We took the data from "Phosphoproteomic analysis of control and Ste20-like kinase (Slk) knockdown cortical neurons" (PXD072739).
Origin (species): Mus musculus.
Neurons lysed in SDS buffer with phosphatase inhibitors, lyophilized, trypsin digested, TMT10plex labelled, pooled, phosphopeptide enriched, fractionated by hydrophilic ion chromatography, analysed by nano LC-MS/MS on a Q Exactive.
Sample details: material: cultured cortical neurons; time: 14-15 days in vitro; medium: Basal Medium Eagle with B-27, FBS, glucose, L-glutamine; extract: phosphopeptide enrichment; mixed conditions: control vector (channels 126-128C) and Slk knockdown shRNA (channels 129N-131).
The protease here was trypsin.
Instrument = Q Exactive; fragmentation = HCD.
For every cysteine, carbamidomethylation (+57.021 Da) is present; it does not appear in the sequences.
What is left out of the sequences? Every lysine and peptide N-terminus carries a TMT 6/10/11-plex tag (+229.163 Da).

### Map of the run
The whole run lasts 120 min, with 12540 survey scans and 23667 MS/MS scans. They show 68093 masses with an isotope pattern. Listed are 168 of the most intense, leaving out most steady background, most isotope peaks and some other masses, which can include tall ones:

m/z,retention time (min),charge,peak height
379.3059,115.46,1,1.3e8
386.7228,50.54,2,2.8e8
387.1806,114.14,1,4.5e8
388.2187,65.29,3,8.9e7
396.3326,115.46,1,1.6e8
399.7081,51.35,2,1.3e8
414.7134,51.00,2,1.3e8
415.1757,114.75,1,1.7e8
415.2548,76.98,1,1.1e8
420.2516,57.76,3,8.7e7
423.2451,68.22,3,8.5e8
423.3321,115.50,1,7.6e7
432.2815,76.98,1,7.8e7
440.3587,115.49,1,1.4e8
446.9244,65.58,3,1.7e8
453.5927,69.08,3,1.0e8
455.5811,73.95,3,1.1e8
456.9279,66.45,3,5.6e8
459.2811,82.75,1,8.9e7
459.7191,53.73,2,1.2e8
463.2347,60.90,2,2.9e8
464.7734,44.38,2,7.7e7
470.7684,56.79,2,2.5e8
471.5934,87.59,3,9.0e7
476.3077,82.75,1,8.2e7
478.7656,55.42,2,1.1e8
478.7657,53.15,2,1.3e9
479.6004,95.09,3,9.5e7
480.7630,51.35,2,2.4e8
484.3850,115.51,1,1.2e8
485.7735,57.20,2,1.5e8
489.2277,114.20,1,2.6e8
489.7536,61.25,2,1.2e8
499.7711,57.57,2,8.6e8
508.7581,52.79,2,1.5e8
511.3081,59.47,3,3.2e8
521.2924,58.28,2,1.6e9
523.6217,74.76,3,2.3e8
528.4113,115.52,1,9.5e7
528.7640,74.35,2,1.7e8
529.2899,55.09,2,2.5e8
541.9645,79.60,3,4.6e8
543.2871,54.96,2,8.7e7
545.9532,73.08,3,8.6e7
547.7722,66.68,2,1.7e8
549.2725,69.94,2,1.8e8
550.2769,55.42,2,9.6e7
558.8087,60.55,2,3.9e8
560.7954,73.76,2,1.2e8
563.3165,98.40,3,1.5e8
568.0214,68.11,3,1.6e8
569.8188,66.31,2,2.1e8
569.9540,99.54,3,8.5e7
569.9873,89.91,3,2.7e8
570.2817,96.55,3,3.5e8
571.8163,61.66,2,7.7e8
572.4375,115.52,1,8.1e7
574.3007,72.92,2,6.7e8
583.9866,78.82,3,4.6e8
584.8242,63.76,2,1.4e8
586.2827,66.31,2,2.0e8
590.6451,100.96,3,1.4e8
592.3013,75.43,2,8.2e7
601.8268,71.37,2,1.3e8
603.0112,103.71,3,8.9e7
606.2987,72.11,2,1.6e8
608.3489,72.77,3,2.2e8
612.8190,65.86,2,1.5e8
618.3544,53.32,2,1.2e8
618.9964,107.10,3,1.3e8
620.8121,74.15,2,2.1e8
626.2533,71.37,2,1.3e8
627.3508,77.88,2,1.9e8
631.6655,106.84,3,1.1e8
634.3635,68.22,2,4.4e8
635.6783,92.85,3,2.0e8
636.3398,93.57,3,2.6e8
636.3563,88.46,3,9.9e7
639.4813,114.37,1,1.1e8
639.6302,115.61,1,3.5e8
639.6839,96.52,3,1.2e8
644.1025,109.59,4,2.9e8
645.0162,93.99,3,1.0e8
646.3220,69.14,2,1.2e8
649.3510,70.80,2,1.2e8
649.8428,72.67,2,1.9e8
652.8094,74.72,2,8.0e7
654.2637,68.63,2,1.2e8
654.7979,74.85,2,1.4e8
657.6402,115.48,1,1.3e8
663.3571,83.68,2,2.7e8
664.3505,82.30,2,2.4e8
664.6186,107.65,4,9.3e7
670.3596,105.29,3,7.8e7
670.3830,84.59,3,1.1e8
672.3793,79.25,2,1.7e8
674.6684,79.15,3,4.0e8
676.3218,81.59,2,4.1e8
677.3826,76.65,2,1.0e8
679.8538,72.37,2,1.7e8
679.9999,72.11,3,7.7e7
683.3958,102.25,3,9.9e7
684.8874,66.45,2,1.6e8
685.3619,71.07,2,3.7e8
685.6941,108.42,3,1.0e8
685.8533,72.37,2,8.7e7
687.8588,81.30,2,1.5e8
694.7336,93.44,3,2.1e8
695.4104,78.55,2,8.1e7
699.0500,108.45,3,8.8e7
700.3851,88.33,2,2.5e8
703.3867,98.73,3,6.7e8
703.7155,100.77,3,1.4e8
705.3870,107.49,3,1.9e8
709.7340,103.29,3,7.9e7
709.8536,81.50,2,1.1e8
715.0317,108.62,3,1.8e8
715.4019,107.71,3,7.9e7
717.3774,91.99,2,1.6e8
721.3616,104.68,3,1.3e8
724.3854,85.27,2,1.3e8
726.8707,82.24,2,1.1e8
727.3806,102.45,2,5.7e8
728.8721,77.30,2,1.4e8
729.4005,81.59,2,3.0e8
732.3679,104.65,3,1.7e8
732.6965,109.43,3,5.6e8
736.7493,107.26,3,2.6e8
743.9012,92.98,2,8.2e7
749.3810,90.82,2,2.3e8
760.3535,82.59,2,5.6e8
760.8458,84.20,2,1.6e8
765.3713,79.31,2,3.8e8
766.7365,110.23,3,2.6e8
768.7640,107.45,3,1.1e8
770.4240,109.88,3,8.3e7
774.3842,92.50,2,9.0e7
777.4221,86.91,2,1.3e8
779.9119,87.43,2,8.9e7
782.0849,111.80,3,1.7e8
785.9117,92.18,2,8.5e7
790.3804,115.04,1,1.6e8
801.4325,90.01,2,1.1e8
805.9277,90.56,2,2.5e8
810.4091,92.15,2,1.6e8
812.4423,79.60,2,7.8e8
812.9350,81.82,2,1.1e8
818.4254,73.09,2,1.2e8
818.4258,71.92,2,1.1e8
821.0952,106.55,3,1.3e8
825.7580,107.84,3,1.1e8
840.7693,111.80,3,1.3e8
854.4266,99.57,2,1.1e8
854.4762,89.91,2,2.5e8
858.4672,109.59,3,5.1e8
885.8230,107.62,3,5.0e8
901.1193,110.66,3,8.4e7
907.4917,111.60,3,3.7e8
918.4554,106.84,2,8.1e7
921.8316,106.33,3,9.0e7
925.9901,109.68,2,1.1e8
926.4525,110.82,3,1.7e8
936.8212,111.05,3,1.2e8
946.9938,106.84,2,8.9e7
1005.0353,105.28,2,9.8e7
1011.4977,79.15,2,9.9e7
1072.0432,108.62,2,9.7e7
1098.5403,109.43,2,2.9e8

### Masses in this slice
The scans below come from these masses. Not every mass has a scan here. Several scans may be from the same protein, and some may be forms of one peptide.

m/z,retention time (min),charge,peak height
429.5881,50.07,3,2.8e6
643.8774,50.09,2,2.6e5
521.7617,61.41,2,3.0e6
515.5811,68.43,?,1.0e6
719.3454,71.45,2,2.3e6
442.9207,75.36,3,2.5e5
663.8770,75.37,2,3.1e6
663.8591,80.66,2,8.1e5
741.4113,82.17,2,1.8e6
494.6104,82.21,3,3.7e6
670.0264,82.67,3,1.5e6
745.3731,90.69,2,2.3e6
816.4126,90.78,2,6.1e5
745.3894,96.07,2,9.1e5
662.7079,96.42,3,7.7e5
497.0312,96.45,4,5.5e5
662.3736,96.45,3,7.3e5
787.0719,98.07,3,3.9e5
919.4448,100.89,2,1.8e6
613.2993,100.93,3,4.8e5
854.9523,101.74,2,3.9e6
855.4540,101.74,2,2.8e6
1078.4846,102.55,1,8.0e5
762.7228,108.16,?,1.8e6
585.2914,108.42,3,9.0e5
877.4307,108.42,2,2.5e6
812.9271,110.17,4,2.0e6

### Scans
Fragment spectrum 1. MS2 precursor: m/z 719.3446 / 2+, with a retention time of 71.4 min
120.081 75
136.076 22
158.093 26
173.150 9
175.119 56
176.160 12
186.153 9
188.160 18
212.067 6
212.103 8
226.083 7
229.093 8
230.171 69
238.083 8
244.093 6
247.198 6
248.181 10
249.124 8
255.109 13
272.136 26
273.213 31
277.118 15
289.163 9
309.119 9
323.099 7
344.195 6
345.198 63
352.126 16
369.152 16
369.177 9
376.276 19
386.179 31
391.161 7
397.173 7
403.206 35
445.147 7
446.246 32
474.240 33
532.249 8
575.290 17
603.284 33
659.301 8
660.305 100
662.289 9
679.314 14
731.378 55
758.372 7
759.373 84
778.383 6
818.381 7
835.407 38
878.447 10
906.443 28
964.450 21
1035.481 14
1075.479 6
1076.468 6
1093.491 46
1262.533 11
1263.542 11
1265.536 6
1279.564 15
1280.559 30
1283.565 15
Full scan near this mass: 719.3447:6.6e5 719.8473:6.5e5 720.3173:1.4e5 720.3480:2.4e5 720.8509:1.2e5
Peak labels:
m/z 175.119: y1
m/z 289.163: y2
m/z 403.206: y3
m/z 532.249: y4
m/z 679.314: y5
m/z 778.383: y6
m/z 835.407: y7
m/z 964.450: y8
m/z 1093.491: y9
m/z 345.198: b1
m/z 474.240: b2
m/z 603.284: b3
m/z 660.305: b4
m/z 759.373: b5
m/z 906.443: b6
m/z 1035.481: b7
m/z 158.093: y1-NH3
m/z 272.136: y2-NH3
m/z 386.179: y3-NH3
m/z 662.289: y5-NH3
m/z 818.381: y7-NH3
m/z 1075.479: y9-H2O
m/z 1076.468: y9-NH3
m/z 446.246: a2
m/z 575.290: a3
m/z 731.378: a5
m/z 878.447: a6
m/z 226.083: internal EN-H2O
m/z 229.093: internal NN
m/z 244.093: internal EN
m/z 249.124: internal FE-CO
m/z 277.118: internal FE
m/z 391.161: internal FEN
m/z 120.081: imm F
m/z 230.171: cleaved tag
First choice: DEEGVFENNR
Conf.: 0.99
Protein: DOMON domain-containing protein FRRS1L (Frrs1l, B1AXV0)

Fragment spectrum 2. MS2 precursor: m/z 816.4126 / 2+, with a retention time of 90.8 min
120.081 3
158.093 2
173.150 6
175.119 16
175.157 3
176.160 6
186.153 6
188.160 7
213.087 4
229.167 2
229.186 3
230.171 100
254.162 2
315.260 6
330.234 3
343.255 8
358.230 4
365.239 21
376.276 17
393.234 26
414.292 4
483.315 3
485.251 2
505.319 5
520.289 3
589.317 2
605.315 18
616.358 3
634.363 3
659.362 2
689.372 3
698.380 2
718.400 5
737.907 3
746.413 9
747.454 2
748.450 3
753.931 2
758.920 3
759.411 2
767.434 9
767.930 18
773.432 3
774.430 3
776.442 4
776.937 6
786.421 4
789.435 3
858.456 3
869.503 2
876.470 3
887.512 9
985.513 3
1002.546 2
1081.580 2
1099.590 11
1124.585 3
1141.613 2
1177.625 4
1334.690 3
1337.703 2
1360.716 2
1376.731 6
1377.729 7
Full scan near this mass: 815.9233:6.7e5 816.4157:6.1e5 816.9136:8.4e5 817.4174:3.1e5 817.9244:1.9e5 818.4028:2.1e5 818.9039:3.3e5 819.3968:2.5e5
Peak labels:
m/z 175.119: y1
m/z 393.234: b1
m/z 605.315: b3
m/z 718.400: b4
m/z 789.435: b5
m/z 158.093: y1-NH3
m/z 659.362: y5-NH3
m/z 1141.613: y10-H3PO4
m/z 858.456: b6-H3PO4
m/z 365.239: a1
m/z 120.081: imm F
m/z 230.171: cleaved tag
First choice: YPDIAS(+79.97)PTFRR
Conf.: 0.75
Close rivals: YPDIASPT(+79.97)FRR - 0.20
Protein: Neuron navigator 3 (Nav3, Q80TN7)

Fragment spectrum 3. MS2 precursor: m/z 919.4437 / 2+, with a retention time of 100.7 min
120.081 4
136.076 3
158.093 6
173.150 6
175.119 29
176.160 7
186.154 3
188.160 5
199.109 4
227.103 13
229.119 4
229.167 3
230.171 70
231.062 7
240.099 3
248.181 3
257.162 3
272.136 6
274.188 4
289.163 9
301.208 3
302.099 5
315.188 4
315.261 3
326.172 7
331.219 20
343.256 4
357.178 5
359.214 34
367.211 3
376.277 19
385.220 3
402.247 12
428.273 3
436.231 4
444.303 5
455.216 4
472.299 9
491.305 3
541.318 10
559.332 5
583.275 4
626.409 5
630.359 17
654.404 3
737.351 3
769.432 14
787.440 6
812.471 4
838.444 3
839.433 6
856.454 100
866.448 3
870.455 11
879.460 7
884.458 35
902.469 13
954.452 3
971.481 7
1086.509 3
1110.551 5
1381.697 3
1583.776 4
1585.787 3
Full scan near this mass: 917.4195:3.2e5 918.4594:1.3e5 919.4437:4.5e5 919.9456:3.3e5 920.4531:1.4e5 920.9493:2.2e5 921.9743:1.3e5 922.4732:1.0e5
Peak labels:
m/z 175.119: y1
m/z 274.188: y2
m/z 402.247: y3
m/z 630.359: y5
m/z 856.454: y7
m/z 971.481: y8
m/z 1086.509: y9
m/z 359.214: b1
m/z 472.299: b2
m/z 158.093: y1-NH3
m/z 257.162: y2-NH3
m/z 385.220: y3-NH3
m/z 838.444: y7-H2O
m/z 839.433: y7-NH3
m/z 954.452: y8-NH3
m/z 1381.697: y12-H3PO4
m/z 541.318: b3-H3PO4
m/z 654.404: b4-H3PO4
m/z 769.432: b5-H3PO4
m/z 884.458: b6-H3PO4
m/z 1110.551: b8-H3PO4
m/z 331.219: a1
m/z 444.303: a2
m/z 870.455: precursor-H3PO4^2
m/z 199.109: internal PE-CO
m/z 227.103: internal PE
m/z 229.119: internal LD
m/z 231.062: internal DD
m/z 326.172: internal PEV
m/z 357.178: internal VEQ
m/z 455.216: internal PEVE
m/z 583.275: internal PEVEQ
m/z 230.171: cleaved tag
First choice: ELS(+79.97)LDDPEVEQVR
Conf.: 0.99
Protein: Alanyl-tRNA editing protein Aarsd1 (Aarsd1, Q3THG9)

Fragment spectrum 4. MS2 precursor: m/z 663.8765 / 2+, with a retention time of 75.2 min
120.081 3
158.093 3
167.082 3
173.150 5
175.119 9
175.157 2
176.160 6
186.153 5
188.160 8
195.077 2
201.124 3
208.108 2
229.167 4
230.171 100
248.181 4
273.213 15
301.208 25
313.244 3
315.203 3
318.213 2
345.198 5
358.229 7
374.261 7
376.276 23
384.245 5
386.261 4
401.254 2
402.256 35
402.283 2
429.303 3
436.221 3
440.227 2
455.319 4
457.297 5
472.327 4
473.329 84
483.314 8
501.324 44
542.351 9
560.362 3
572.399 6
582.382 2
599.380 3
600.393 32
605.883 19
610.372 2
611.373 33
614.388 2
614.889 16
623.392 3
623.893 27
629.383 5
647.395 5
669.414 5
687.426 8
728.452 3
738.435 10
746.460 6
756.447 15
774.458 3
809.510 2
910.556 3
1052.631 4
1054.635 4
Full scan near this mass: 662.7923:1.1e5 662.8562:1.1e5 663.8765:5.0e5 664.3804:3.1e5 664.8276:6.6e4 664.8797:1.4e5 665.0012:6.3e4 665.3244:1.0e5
Peak labels:
m/z 376.276: y1
m/z 473.329: y2
m/z 301.208: b1
m/z 402.256: b2
m/z 501.324: b3
m/z 600.393: b4
m/z 687.426: b5
m/z 455.319: y2-H2O
m/z 542.351: y3-H3PO4
m/z 629.383: y4-H3PO4
m/z 728.452: y5-H3PO4
m/z 384.245: b2-H2O
m/z 483.314: b3-H2O
m/z 582.382: b4-H2O
m/z 669.414: b5-H2O
m/z 756.447: b6-H3PO4
m/z 273.213: a1
m/z 374.261: a2
m/z 572.399: a4
m/z 614.889: precursor-H3PO4^2
m/z 201.124: internal TV
m/z 230.171: cleaved tag
First choice: ATVVSS(+79.97)PK
Conf.: 0.95
Protein: Zinc finger protein 638 (Znf638, Q61464)

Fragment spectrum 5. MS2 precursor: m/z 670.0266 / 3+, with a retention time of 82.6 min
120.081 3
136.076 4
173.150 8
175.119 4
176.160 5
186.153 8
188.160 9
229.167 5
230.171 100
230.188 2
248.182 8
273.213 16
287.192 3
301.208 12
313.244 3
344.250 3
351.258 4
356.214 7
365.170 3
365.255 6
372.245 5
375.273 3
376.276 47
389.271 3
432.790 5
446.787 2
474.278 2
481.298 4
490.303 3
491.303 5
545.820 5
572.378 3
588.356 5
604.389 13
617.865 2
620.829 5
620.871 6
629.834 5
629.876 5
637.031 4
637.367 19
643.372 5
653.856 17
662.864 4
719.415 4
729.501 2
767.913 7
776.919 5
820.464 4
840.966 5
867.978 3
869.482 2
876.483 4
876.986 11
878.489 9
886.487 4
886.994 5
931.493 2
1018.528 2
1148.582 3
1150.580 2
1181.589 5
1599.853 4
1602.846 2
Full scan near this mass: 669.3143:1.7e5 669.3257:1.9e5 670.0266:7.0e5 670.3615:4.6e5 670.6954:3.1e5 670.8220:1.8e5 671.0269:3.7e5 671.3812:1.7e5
Peak labels:
m/z 376.276: y1
m/z 491.303: y2
m/z 604.389: y3
m/z 719.415: y4
m/z 820.464: y5
m/z 301.208: b1
m/z 372.245: b2
m/z 729.501: b3
m/z 365.255: b3^2
m/z 446.787: b4^2
m/z 474.278: y2-NH3
m/z 931.493: y6-H2O
m/z 1018.528: y7-H3PO4
m/z 1181.589: y8-H3PO4
m/z 481.298: b5-H3PO4^2
m/z 545.820: b6-H3PO4^2
m/z 653.856: b8-H3PO4^2
m/z 767.913: b10-H3PO4^2
m/z 273.213: a1
m/z 344.250: a2
m/z 637.367: precursor-H3PO4^3
m/z 136.076: imm Y
m/z 230.171: cleaved tag
First choice: AAKYS(+79.97)ETDLDK
Conf.: 0.99
Protein: PH and SEC7 domain-containing protein 1 (Psd, Q5DTT2)

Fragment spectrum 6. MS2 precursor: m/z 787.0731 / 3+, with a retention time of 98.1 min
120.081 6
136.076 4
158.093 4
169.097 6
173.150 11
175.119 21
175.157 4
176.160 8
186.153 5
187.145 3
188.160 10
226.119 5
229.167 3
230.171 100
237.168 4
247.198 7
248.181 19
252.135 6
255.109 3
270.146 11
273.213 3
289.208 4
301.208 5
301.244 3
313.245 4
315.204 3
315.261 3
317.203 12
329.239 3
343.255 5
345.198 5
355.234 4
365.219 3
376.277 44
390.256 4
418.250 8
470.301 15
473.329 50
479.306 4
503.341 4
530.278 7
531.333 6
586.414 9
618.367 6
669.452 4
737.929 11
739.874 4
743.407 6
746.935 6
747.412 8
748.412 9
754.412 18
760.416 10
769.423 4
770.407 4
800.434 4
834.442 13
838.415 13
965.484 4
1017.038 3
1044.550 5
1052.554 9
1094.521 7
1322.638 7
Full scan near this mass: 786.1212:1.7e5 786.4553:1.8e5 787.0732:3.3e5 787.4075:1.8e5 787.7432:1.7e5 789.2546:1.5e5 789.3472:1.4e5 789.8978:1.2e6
Peak labels:
m/z 376.277: y1
m/z 473.329: y2
m/z 237.168: y2^2
m/z 586.414: y3
m/z 317.203: b1
m/z 418.250: b2
m/z 531.333: b3
m/z 618.367: b4
m/z 747.412: b5
m/z 834.442: b6
m/z 965.484: b7
m/z 1094.521: b8
m/z 1322.638: b10
m/z 739.874: b11^2
m/z 669.452: y4-H3PO4
m/z 470.301: y6-H3PO4^2
m/z 838.415: b13-H3PO4^2
m/z 289.208: a1
m/z 390.256: a2
m/z 503.341: a3
m/z 754.412: precursor-H3PO4^3
m/z 230.171: cleaved tag
First choice: STLSESMQ(+0.98)LDRNT(+79.97)LPK
Conf.: 0.90
Protein: Neuron navigator 3 (Nav3, Q80TN7)

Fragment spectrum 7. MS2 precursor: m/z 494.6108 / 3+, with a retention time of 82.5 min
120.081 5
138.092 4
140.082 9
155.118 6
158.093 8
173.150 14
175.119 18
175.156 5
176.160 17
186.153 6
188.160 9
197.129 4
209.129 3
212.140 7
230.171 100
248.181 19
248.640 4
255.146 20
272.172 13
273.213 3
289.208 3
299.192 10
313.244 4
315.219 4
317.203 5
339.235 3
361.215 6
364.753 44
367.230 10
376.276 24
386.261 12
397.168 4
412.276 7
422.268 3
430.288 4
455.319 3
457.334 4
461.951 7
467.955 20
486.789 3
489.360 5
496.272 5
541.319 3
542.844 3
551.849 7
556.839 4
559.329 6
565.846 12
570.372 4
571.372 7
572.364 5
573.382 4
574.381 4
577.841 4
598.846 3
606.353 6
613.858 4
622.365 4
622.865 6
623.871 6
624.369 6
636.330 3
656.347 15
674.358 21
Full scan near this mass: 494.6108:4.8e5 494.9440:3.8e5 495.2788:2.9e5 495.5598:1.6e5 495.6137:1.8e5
Peak labels:
m/z 175.119: y1
m/z 272.172: y2
m/z 315.219: y3^2
m/z 364.753: y4^2
m/z 422.268: y5^2
m/z 486.789: y6^2
m/z 397.168: b1
m/z 158.093: y1-NH3
m/z 255.146: y2-NH3
m/z 412.276: b2-H3PO4
m/z 541.319: b3-H3PO4
m/z 656.347: b4-H3PO4
m/z 556.839: b6-H3PO4^2
m/z 461.951: precursor-H3PO4^3
m/z 572.364: internal DVK
m/z 230.171: cleaved tag
First choice: S(+79.97)LEDVKPR
Conf.: 0.99
Protein: Protein PRRC2C (Prrc2c, Q3TLH4)

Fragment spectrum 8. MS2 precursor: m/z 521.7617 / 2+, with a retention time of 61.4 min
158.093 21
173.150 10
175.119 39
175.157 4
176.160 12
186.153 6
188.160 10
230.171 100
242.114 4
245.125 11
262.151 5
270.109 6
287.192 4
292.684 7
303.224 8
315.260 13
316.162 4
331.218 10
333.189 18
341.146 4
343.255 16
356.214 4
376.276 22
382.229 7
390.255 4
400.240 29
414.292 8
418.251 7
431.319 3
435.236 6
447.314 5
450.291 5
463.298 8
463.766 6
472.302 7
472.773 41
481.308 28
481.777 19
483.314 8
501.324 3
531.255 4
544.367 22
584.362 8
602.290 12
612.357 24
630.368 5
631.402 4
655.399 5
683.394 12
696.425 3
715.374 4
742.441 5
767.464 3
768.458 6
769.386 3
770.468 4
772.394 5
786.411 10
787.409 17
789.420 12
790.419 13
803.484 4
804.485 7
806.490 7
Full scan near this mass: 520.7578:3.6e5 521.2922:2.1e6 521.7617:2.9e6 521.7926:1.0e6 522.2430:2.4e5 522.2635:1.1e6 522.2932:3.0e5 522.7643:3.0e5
Peak labels:
m/z 175.119: y1
m/z 262.151: y2
m/z 333.189: y3
m/z 343.255: b1
m/z 414.292: b2
m/z 158.093: y1-NH3
m/z 245.125: y2-NH3
m/z 316.162: y3-NH3
m/z 531.255: y5-H3PO4
m/z 602.290: y6-H3PO4
m/z 483.314: b3-H3PO4
m/z 612.357: b4-H3PO4
m/z 683.394: b5-H3PO4
m/z 315.260: a1
m/z 472.773: precursor-H3PO4^2
m/z 230.171: cleaved tag
First choice: IAS(+79.97)EASR
Conf.: 0.95
Protein: H2B.U histone 2 (H2bu2, Q9D2U9) (or a close relative)

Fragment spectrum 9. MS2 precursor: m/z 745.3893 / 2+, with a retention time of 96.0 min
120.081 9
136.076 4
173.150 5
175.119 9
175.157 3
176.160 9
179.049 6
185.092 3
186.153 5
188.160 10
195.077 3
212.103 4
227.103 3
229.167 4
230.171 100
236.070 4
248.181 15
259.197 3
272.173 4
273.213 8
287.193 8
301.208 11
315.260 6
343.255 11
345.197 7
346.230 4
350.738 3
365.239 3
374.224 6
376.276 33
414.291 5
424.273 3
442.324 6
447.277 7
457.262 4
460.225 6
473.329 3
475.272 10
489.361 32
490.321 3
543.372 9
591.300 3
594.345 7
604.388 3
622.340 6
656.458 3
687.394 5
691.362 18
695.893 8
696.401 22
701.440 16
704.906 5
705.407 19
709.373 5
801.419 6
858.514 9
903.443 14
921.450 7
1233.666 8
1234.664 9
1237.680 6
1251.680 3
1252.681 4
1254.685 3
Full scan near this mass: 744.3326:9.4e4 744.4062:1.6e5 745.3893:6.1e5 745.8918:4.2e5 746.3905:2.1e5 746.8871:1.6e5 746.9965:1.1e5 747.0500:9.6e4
Peak labels:
m/z 376.276: y1
m/z 489.361: y2
m/z 604.388: y3
m/z 701.440: y4
m/z 287.193: b1
m/z 374.224: b2
m/z 475.272: b3
m/z 622.340: b4
m/z 457.262: b3-H2O
m/z 691.362: b5-H3PO4
m/z 903.443: b7-H3PO4
m/z 259.197: a1
m/z 346.230: a2
m/z 447.277: a3
m/z 594.345: a4
m/z 696.401: precursor-H3PO4^2
m/z 120.081: imm F
m/z 230.171: cleaved tag
First choice: GSTFS(+79.97)PDLK
Conf.: 0.99
Protein: Zinc finger protein 638 (Znf638, Q61464)

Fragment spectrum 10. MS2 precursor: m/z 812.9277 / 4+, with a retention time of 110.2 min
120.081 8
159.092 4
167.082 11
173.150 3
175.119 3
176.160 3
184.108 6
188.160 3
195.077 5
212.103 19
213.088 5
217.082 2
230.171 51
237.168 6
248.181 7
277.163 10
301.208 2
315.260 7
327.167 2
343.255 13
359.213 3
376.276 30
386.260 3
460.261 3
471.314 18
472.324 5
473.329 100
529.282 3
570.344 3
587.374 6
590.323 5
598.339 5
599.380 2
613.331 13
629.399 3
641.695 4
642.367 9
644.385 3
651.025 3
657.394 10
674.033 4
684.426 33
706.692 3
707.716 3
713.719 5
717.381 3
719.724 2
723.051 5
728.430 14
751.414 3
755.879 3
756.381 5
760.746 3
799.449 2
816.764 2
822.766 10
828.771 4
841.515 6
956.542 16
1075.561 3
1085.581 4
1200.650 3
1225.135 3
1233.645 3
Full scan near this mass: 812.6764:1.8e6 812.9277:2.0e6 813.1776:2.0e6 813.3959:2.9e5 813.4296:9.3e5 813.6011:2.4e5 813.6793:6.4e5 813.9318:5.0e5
Peak labels:
m/z 376.276: y1
m/z 473.329: y2
m/z 237.168: y2^2
m/z 587.374: y3
m/z 684.426: y4
m/z 799.449: y5
m/z 343.255: b1
m/z 471.314: b2
m/z 657.394: b3
m/z 728.430: b4
m/z 841.515: b5
m/z 956.542: b6
m/z 1085.581: b7
m/z 590.323: b12^3
m/z 570.344: y3-NH3
m/z 1233.645: b19-H3PO4^2
m/z 315.260: a1
m/z 629.399: a3
m/z 184.108: internal PN-CO
m/z 212.103: internal PN
m/z 213.088: internal DP
m/z 159.092: imm W
m/z 230.171: cleaved tag
First choice: LQWAIDEEELRRSLS(+79.97)ELADPNPK selected as M+1
Conf.: 0.55
Close rivals: LQWAIDEEELRRS(+79.97)LSELADPNPK selected as M+1 - 0.45
Protein: PH and SEC7 domain-containing protein 1 (Psd, Q5DTT2)

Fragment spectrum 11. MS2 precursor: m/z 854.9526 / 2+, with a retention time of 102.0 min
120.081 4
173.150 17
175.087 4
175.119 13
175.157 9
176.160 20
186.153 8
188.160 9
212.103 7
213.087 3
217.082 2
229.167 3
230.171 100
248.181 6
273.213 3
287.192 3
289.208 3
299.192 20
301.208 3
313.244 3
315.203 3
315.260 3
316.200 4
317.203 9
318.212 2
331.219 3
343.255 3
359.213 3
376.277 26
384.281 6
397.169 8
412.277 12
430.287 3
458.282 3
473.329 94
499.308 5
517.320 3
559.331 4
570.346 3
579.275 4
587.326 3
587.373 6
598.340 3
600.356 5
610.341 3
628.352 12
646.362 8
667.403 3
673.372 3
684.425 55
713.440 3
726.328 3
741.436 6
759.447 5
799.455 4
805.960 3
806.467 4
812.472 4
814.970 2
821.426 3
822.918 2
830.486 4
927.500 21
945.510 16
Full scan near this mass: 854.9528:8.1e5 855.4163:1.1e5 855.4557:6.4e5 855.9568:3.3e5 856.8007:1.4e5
Peak labels:
m/z 376.277: y1
m/z 473.329: y2
m/z 587.373: y3
m/z 684.425: y4
m/z 799.455: y5
m/z 397.169: b1
m/z 726.328: b4
m/z 570.346: y3-NH3
m/z 667.403: y4-NH3
m/z 412.277: b2-H3PO4
m/z 499.308: b3-H3PO4
m/z 579.275: b3-H2O
m/z 628.352: b4-H3PO4
m/z 741.436: b5-H3PO4
m/z 812.472: b6-H3PO4
m/z 927.500: b7-H3PO4
m/z 805.960: precursor-H3PO4^2
m/z 212.103: internal PN
m/z 213.087: internal DP
m/z 217.082: internal SE
m/z 230.171: cleaved tag
m/z 806.467: precursor-H3PO4^2 isotope
First choice: S(+79.97)LSELADPNPK
Conf.: 0.70
Close rivals: SLS(+79.97)ELADPNPK - 0.25
Protein: PH and SEC7 domain-containing protein 1 (Psd, Q5DTT2)

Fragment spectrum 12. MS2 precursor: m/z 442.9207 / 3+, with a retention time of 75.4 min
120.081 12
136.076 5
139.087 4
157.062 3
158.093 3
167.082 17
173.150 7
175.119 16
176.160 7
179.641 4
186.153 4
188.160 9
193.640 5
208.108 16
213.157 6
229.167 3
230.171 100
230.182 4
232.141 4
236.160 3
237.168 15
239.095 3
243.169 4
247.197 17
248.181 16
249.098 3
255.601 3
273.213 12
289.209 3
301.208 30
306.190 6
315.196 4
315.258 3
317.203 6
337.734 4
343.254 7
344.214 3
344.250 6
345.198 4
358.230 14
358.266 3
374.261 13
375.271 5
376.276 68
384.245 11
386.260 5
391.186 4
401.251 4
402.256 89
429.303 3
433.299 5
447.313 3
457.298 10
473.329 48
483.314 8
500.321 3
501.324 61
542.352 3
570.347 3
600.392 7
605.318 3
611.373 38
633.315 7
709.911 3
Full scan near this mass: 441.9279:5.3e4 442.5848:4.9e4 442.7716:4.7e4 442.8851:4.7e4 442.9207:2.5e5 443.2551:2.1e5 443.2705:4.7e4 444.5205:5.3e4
The same neutral mass as scan 4, in a different charge state and at about the same time. The peaks in common include that scan's b1, b2, b3, b4, y1 and y2.
Peak labels:
m/z 376.276: y1
m/z 473.329: y2
m/z 237.168: y2^2
m/z 301.208: b1
m/z 402.256: b2
m/z 501.324: b3
m/z 600.392: b4
m/z 358.266: y1-H2O
m/z 542.352: y3-H3PO4
m/z 315.196: y4-H3PO4^2
m/z 384.245: b2-H2O
m/z 483.314: b3-H2O
m/z 273.213: a1
m/z 374.261: a2
m/z 230.171: cleaved tag
First choice: ATVVSS(+79.97)PK
Conf.: 0.90
Close rivals: ATVVS(+79.97)SPK - 0.10
Protein: Zinc finger protein 638 (Znf638, Q61464)

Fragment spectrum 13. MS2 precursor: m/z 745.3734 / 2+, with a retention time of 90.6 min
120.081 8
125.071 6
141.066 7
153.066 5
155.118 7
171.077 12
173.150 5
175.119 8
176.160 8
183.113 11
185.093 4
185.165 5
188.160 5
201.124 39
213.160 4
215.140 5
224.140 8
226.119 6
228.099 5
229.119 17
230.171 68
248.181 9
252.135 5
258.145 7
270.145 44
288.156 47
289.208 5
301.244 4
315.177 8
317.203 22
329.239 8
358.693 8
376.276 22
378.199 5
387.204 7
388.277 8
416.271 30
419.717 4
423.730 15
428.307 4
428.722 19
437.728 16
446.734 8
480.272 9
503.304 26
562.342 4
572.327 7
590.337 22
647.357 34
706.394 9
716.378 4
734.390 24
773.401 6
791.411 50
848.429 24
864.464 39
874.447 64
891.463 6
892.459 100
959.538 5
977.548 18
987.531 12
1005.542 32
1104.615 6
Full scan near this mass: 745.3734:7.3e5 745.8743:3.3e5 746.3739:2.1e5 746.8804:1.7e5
Peak labels:
m/z 317.203: b1
m/z 416.271: b2
m/z 503.304: b3
m/z 590.337: b4
m/z 647.357: b5
m/z 734.390: b6
m/z 791.411: b7
m/z 892.459: b8
m/z 1005.542: b9
m/z 1104.615: b10
m/z 201.124: y2-H3PO4
m/z 288.156: y3-H3PO4
m/z 572.327: b4-H2O
m/z 716.378: b6-H2O
m/z 773.401: b7-H2O
m/z 874.447: b8-H2O
m/z 987.531: b9-H2O
m/z 289.208: a1
m/z 388.277: a2
m/z 562.342: a4
m/z 706.394: a6
m/z 864.464: a8
m/z 977.548: a9
m/z 185.165: internal LV-CO
m/z 213.160: internal LV
m/z 215.140: internal TL
m/z 230.171: cleaved tag
First choice: SVSSGSGTLVST(+79.97)V
Conf.: 0.70
Close rivals: SVSSGSGTLVS(+79.97)TV - 0.25
Protein: Isoform 2 of BAR/IMD domain-containing adapter protein 2 (Baiap2, Q8BKX1-2) (or a close relative)

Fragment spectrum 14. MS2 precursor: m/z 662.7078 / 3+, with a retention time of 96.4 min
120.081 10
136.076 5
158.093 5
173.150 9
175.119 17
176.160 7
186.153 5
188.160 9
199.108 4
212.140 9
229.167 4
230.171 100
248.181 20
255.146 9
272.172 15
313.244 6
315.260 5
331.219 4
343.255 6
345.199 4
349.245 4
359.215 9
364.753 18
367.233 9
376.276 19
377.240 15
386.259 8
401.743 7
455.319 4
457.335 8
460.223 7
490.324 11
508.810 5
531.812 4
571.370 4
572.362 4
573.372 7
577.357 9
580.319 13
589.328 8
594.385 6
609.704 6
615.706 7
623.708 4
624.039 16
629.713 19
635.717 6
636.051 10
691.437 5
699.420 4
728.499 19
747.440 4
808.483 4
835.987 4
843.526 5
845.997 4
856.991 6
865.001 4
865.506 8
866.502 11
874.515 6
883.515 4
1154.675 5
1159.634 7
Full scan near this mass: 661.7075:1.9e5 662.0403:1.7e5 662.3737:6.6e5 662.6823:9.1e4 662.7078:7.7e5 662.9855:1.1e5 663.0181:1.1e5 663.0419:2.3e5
Peak labels:
m/z 175.119: y1
m/z 272.172: y2
m/z 728.499: y4
m/z 364.753: y4^2
m/z 843.526: y5
m/z 377.240: b1
m/z 490.324: b2
m/z 577.357: b3
m/z 367.233: b4^2
m/z 158.093: y1-NH3
m/z 255.146: y2-NH3
m/z 1154.675: y8-H3PO4
m/z 401.743: b5-H3PO4^2
m/z 1159.634: b8-H3PO4
m/z 580.319: b8-H3PO4^2
m/z 808.483: b10-H3PO4^2
m/z 349.245: a1
m/z 629.713: precursor-H3PO4^3
m/z 572.362: internal DVK
m/z 120.081: imm F
m/z 230.171: cleaved tag
First choice: FLSRS(+79.97)LEDVKPR selected as M+1
Conf.: 0.99
Protein: Protein PRRC2C (Prrc2c, Q3TLH4)

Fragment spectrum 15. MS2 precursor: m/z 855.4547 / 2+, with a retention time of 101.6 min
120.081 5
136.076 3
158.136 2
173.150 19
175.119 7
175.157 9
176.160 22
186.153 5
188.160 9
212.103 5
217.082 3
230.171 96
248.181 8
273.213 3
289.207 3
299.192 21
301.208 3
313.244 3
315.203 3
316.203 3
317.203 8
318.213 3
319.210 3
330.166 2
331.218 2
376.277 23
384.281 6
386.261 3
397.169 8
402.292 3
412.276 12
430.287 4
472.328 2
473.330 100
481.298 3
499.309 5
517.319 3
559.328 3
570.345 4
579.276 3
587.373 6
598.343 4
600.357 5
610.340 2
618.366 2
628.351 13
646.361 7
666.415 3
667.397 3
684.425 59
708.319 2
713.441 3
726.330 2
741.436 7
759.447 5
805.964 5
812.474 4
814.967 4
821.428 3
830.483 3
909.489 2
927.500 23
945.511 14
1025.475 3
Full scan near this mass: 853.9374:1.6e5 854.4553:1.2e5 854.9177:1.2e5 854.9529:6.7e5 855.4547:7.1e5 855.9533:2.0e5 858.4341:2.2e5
Peak labels:
m/z 376.277: y1
m/z 473.330: y2
m/z 587.373: y3
m/z 684.425: y4
m/z 397.169: b1
m/z 726.330: b4
m/z 1025.475: b7
m/z 570.345: y3-NH3
m/z 666.415: y4-H2O
m/z 667.397: y4-NH3
m/z 412.276: b2-H3PO4
m/z 499.309: b3-H3PO4
m/z 579.276: b3-H2O
m/z 628.351: b4-H3PO4
m/z 708.319: b4-H2O
m/z 741.436: b5-H3PO4
m/z 812.474: b6-H3PO4
m/z 927.500: b7-H3PO4
m/z 805.964: precursor-H3PO4^2
m/z 212.103: internal PN
m/z 217.082: internal SE
m/z 330.166: internal LSE
m/z 230.171: cleaved tag
First choice: S(+79.97)LSELADPNPK selected as M+1
Conf.: 0.65
Close rivals: SLS(+79.97)ELADPNPK selected as M+1 - 0.35
Protein: PH and SEC7 domain-containing protein 1 (Psd, Q5DTT2)

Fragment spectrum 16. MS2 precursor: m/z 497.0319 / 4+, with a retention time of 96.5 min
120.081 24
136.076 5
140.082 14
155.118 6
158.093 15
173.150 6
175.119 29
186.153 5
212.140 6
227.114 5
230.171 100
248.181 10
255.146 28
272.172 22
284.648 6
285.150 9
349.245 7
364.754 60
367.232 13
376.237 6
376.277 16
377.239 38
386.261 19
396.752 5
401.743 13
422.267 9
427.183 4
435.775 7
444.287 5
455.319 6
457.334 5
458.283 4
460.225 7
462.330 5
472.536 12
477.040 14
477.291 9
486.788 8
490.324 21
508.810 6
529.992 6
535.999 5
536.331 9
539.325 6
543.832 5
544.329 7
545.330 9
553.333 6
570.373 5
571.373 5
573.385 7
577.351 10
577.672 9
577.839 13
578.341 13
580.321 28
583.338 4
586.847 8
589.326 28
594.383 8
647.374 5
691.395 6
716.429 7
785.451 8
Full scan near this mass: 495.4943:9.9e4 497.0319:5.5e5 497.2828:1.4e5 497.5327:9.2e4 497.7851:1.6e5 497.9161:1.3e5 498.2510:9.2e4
Compared with scan 7, the neutral mass is about 503.29 Da heavier. The peaks in common include scan 7's y1, y2, y4^2, y5^2 and y6^2.
Peak labels:
m/z 175.119: y1
m/z 272.172: y2
m/z 364.754: y4^2
m/z 422.267: y5^2
m/z 486.788: y6^2
m/z 377.239: b1
m/z 490.324: b2
m/z 577.351: b3
m/z 367.232: b4^2
m/z 158.093: y1-NH3
m/z 255.146: y2-NH3
m/z 577.839: y8-H3PO4^2
m/z 716.429: b4-NH3
m/z 401.743: b5-H3PO4^2
m/z 458.283: b6-H3PO4^2
m/z 580.321: b8-H3PO4^2
m/z 349.245: a1
m/z 462.330: a2
m/z 472.536: precursor-H3PO4^4
m/z 455.319: internal KP
m/z 457.334: internal VK
m/z 120.081: imm F
m/z 230.171: cleaved tag
m/z 578.341: y8-H3PO4^2 isotope
First choice: FLSRS(+79.97)LEDVKPR
Conf.: 0.98
Protein: Protein PRRC2C (Prrc2c, Q3TLH4)

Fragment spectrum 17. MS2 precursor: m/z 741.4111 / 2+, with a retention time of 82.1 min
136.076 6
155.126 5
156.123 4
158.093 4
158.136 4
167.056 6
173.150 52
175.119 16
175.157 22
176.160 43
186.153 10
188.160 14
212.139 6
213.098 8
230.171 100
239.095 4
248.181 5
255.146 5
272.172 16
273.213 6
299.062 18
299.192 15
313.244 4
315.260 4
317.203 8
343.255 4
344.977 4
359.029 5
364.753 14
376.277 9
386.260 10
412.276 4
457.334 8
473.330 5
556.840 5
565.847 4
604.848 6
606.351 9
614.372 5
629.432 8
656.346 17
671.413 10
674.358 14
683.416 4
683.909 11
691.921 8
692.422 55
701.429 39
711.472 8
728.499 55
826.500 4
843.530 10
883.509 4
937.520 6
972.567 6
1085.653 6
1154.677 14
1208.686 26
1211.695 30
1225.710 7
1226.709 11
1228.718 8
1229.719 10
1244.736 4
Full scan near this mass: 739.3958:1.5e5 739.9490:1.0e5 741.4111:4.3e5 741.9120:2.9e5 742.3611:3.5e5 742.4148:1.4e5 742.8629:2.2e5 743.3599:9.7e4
Same neutral mass as scan 7, in a different charge state and at about the same time. The peaks in common include that scan's y1, y2 and y4^2.
Peak labels:
m/z 175.119: y1
m/z 272.172: y2
m/z 629.432: y3
m/z 728.499: y4
m/z 364.753: y4^2
m/z 843.530: y5
m/z 972.567: y6
m/z 1085.653: y7
m/z 158.093: y1-NH3
m/z 255.146: y2-NH3
m/z 711.472: y4-NH3
m/z 826.500: y5-NH3
m/z 412.276: b2-H3PO4
m/z 656.346: b4-H3PO4
m/z 556.840: b6-H3PO4^2
m/z 692.422: precursor-H3PO4^2
m/z 230.171: cleaved tag
First choice: S(+79.97)LEDVKPR
Conf.: 0.99
Protein: Protein PRRC2C (Prrc2c, Q3TLH4)

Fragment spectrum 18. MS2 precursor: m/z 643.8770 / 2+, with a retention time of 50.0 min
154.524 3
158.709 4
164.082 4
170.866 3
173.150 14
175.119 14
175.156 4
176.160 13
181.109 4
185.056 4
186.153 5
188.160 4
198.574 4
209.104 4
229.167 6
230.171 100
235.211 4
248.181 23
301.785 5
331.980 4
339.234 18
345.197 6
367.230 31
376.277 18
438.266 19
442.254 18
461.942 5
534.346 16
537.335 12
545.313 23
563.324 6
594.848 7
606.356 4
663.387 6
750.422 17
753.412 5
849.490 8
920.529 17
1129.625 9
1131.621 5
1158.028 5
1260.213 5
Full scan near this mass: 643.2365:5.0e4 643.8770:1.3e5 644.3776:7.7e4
Peak labels:
m/z 376.277: y1
m/z 534.346: y3
m/z 663.387: y4
m/z 750.422: y5
m/z 849.490: y6
m/z 920.529: y7
m/z 367.230: b1
m/z 438.266: b2
m/z 537.335: b3
m/z 753.412: b5
m/z 606.356: b4-H2O
m/z 339.234: a1
m/z 230.171: cleaved tag
First choice: HAVSEGTK
Conf.: 0.99
Protein: H2B.U histone 2 (H2bu2, Q9D2U9) (or a close relative)

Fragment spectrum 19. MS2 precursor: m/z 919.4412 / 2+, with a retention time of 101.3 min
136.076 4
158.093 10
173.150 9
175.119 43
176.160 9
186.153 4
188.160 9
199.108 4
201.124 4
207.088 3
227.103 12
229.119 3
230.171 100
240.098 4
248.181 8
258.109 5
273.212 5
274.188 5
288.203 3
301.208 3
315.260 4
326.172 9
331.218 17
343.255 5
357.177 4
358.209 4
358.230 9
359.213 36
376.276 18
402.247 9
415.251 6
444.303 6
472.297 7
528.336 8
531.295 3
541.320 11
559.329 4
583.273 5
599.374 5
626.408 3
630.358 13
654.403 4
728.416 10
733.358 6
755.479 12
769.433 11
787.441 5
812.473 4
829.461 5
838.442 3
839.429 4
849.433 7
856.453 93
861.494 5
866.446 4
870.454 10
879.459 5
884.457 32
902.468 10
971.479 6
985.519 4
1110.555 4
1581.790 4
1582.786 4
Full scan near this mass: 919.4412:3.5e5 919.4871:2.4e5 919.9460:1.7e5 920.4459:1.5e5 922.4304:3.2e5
Same precursor as scan 3. Recurring here: that scan's b1, b2, y1, y2, y3, y5, y7 and y8.
Peak labels:
m/z 175.119: y1
m/z 274.188: y2
m/z 402.247: y3
m/z 531.295: y4
m/z 630.358: y5
m/z 856.453: y7
m/z 971.479: y8
m/z 359.213: b1
m/z 472.297: b2
m/z 158.093: y1-NH3
m/z 838.442: y7-H2O
m/z 839.429: y7-NH3
m/z 541.320: b3-H3PO4
m/z 654.403: b4-H3PO4
m/z 769.433: b5-H3PO4
m/z 884.457: b6-H3PO4
m/z 1110.555: b8-H3PO4
m/z 331.218: a1
m/z 444.303: a2
m/z 870.454: precursor-H3PO4^2
m/z 199.108: internal PE-CO
m/z 201.124: internal LD-CO
m/z 227.103: internal PE
m/z 229.119: internal LD
m/z 240.098: internal EQ-H2O
m/z 258.109: internal EQ
m/z 326.172: internal PEV
m/z 357.177: internal VEQ
m/z 583.273: internal PEVEQ
m/z 230.171: cleaved tag
First choice: ELS(+79.97)LDDPEVEQVR
Conf.: 0.99
Protein: Alanyl-tRNA editing protein Aarsd1 (Aarsd1, Q3THG9)

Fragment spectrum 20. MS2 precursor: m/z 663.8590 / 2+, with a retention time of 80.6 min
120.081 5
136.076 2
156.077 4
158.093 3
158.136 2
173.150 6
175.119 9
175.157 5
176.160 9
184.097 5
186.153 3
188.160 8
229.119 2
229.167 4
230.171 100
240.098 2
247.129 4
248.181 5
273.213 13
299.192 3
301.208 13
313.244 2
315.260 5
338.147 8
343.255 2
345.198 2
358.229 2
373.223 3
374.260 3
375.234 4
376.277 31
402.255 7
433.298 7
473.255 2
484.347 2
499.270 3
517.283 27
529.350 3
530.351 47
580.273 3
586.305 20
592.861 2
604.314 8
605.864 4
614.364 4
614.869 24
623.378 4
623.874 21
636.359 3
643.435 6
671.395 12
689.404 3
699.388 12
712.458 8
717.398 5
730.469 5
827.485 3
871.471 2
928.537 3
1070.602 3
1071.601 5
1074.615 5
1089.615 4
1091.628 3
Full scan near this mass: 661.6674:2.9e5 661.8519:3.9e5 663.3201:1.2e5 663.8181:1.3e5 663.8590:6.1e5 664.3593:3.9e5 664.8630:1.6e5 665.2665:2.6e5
Peak labels:
m/z 376.277: y1
m/z 433.298: y2
m/z 530.351: y3
m/z 643.435: y4
m/z 301.208: b1
m/z 402.255: b2
m/z 517.283: b3
m/z 712.458: y5-H3PO4
m/z 827.485: y6-H3PO4
m/z 928.537: y7-H3PO4
m/z 499.270: b3-H2O
m/z 586.305: b4-H3PO4
m/z 699.388: b5-H3PO4
m/z 273.213: a1
m/z 374.260: a2
m/z 614.869: precursor-H3PO4^2
m/z 230.171: cleaved tag
First choice: ATDS(+79.97)LPGK
Conf.: 0.99
Protein: MAP kinase-interacting serine/threonine-protein kinase 1 (Mknk1, O08605)

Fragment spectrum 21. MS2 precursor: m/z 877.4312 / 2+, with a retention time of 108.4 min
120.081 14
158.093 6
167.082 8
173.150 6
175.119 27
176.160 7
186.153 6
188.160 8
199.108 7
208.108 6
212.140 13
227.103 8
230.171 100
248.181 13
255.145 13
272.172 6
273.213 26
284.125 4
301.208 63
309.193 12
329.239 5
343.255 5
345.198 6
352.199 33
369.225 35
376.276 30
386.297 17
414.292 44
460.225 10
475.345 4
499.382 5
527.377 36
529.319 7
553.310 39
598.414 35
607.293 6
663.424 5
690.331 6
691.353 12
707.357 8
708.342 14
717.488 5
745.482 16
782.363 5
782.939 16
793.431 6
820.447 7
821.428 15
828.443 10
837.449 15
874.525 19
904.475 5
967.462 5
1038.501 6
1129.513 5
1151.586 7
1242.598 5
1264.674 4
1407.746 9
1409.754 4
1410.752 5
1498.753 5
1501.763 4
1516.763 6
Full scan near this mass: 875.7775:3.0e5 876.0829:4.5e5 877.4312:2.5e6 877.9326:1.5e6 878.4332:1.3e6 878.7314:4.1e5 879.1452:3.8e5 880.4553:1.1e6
Peak labels:
m/z 175.119: y1
m/z 272.172: y2
m/z 369.225: y3
m/z 553.310: y5
m/z 301.208: b1
m/z 414.292: b2
m/z 527.377: b3
m/z 598.414: b4
m/z 745.482: b5
m/z 874.525: b6
m/z 158.093: y1-NH3
m/z 255.145: y2-NH3
m/z 352.199: y3-NH3
m/z 782.363: y7-H3PO4
m/z 1129.513: y10-H3PO4
m/z 1242.598: y11-H3PO4
m/z 273.213: a1
m/z 386.297: a2
m/z 499.382: a3
m/z 717.488: a5
m/z 828.443: precursor-H3PO4^2
m/z 120.081: imm F
m/z 230.171: cleaved tag
First choice: AILAFECS(+79.97)PSPPR
Conf.: 0.98
Protein: XK-related protein 4 (Xkr4, Q5GH67)

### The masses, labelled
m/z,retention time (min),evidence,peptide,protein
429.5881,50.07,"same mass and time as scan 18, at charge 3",HAVSEGTK,H2bu2 (or a close relative)
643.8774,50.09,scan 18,HAVSEGTK,H2bu2 (or a close relative)
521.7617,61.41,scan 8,IAS(+79.97)EASR,H2bu2 (or a close relative)
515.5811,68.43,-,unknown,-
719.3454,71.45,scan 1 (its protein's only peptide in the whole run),DEEGVFENNR,Frrs1l (rests on one peptide)
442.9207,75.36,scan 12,ATVVSS(+79.97)PK (site uncertain),Znf638
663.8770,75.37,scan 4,ATVVSS(+79.97)PK,Znf638
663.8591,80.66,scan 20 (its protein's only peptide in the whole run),ATDS(+79.97)LPGK,Mknk1 (rests on one peptide)
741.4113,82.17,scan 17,S(+79.97)LEDVKPR,Prrc2c
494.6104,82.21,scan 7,S(+79.97)LEDVKPR,Prrc2c
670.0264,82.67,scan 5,AAKYS(+79.97)ETDLDK,Psd
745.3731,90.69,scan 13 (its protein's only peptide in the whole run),SVSSGSGTLVST(+79.97)V (site uncertain),Baiap2 (or a close relative) (rests on one peptide)
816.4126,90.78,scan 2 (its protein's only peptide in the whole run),YPDIAS(+79.97)PTFRR (site uncertain),Nav3 (rests on one peptide)
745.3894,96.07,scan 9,GSTFS(+79.97)PDLK,Znf638
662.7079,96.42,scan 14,FLSRS(+79.97)LEDVKPR selected as M+1,Prrc2c
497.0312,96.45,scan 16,FLSRS(+79.97)LEDVKPR,Prrc2c
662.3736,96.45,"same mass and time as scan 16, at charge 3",FLSRS(+79.97)LEDVKPR,Prrc2c
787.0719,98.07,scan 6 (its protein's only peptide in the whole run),STLSESMQ(+0.98)LDRNT(+79.97)LPK,Nav3 (rests on one peptide)
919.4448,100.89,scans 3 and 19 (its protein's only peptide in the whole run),ELS(+79.97)LDDPEVEQVR,Aarsd1 (rests on one peptide)
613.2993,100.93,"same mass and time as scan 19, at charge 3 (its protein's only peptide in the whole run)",ELS(+79.97)LDDPEVEQVR,Aarsd1 (rests on one peptide)
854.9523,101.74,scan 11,S(+79.97)LSELADPNPK (site uncertain),Psd
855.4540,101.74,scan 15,S(+79.97)LSELADPNPK selected as M+1 (site uncertain),Psd
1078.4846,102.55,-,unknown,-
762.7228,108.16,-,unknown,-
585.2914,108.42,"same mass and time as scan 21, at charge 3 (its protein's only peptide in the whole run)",AILAFECS(+79.97)PSPPR,Xkr4 (rests on one peptide)
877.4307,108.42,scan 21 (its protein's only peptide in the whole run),AILAFECS(+79.97)PSPPR,Xkr4 (rests on one peptide)
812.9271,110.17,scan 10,LQWAIDEEELRRSLS(+79.97)ELADPNPK selected as M+1 (site uncertain),Psd

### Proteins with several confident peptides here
- Scans 2 and 6: 2 peptides of Neuron navigator 3 (Nav3, Q80TN7). These scans cover residues 1243-1253 and 1411-1426 of its 2359 residues.
- Scans 4, 9 and 12: 2 peptides of Zinc finger protein 638 (Znf638, Q61464). These scans cover residues 1095-1103 and 1395-1402 of its 1960 residues.
- Scans 5, 10, 11 and 15: 3 peptides of PH and SEC7 domain-containing protein 1 (Psd, Q5DTT2). These scans cover residues 279-289 and 708-730 of its 1024 residues.
- Scans 7, 14, 16 and 17: 2 peptides of Protein PRRC2C (Prrc2c, Q3TLH4). These scans cover residues 849-860 of its 2846 residues.
- Scans 8 and 18: 2 peptides of H2B.U histone 2 (H2bu2, Q9D2U9). These scans cover residues 74-80 and 110-117 of its 126 residues. Each could also come from a close relative.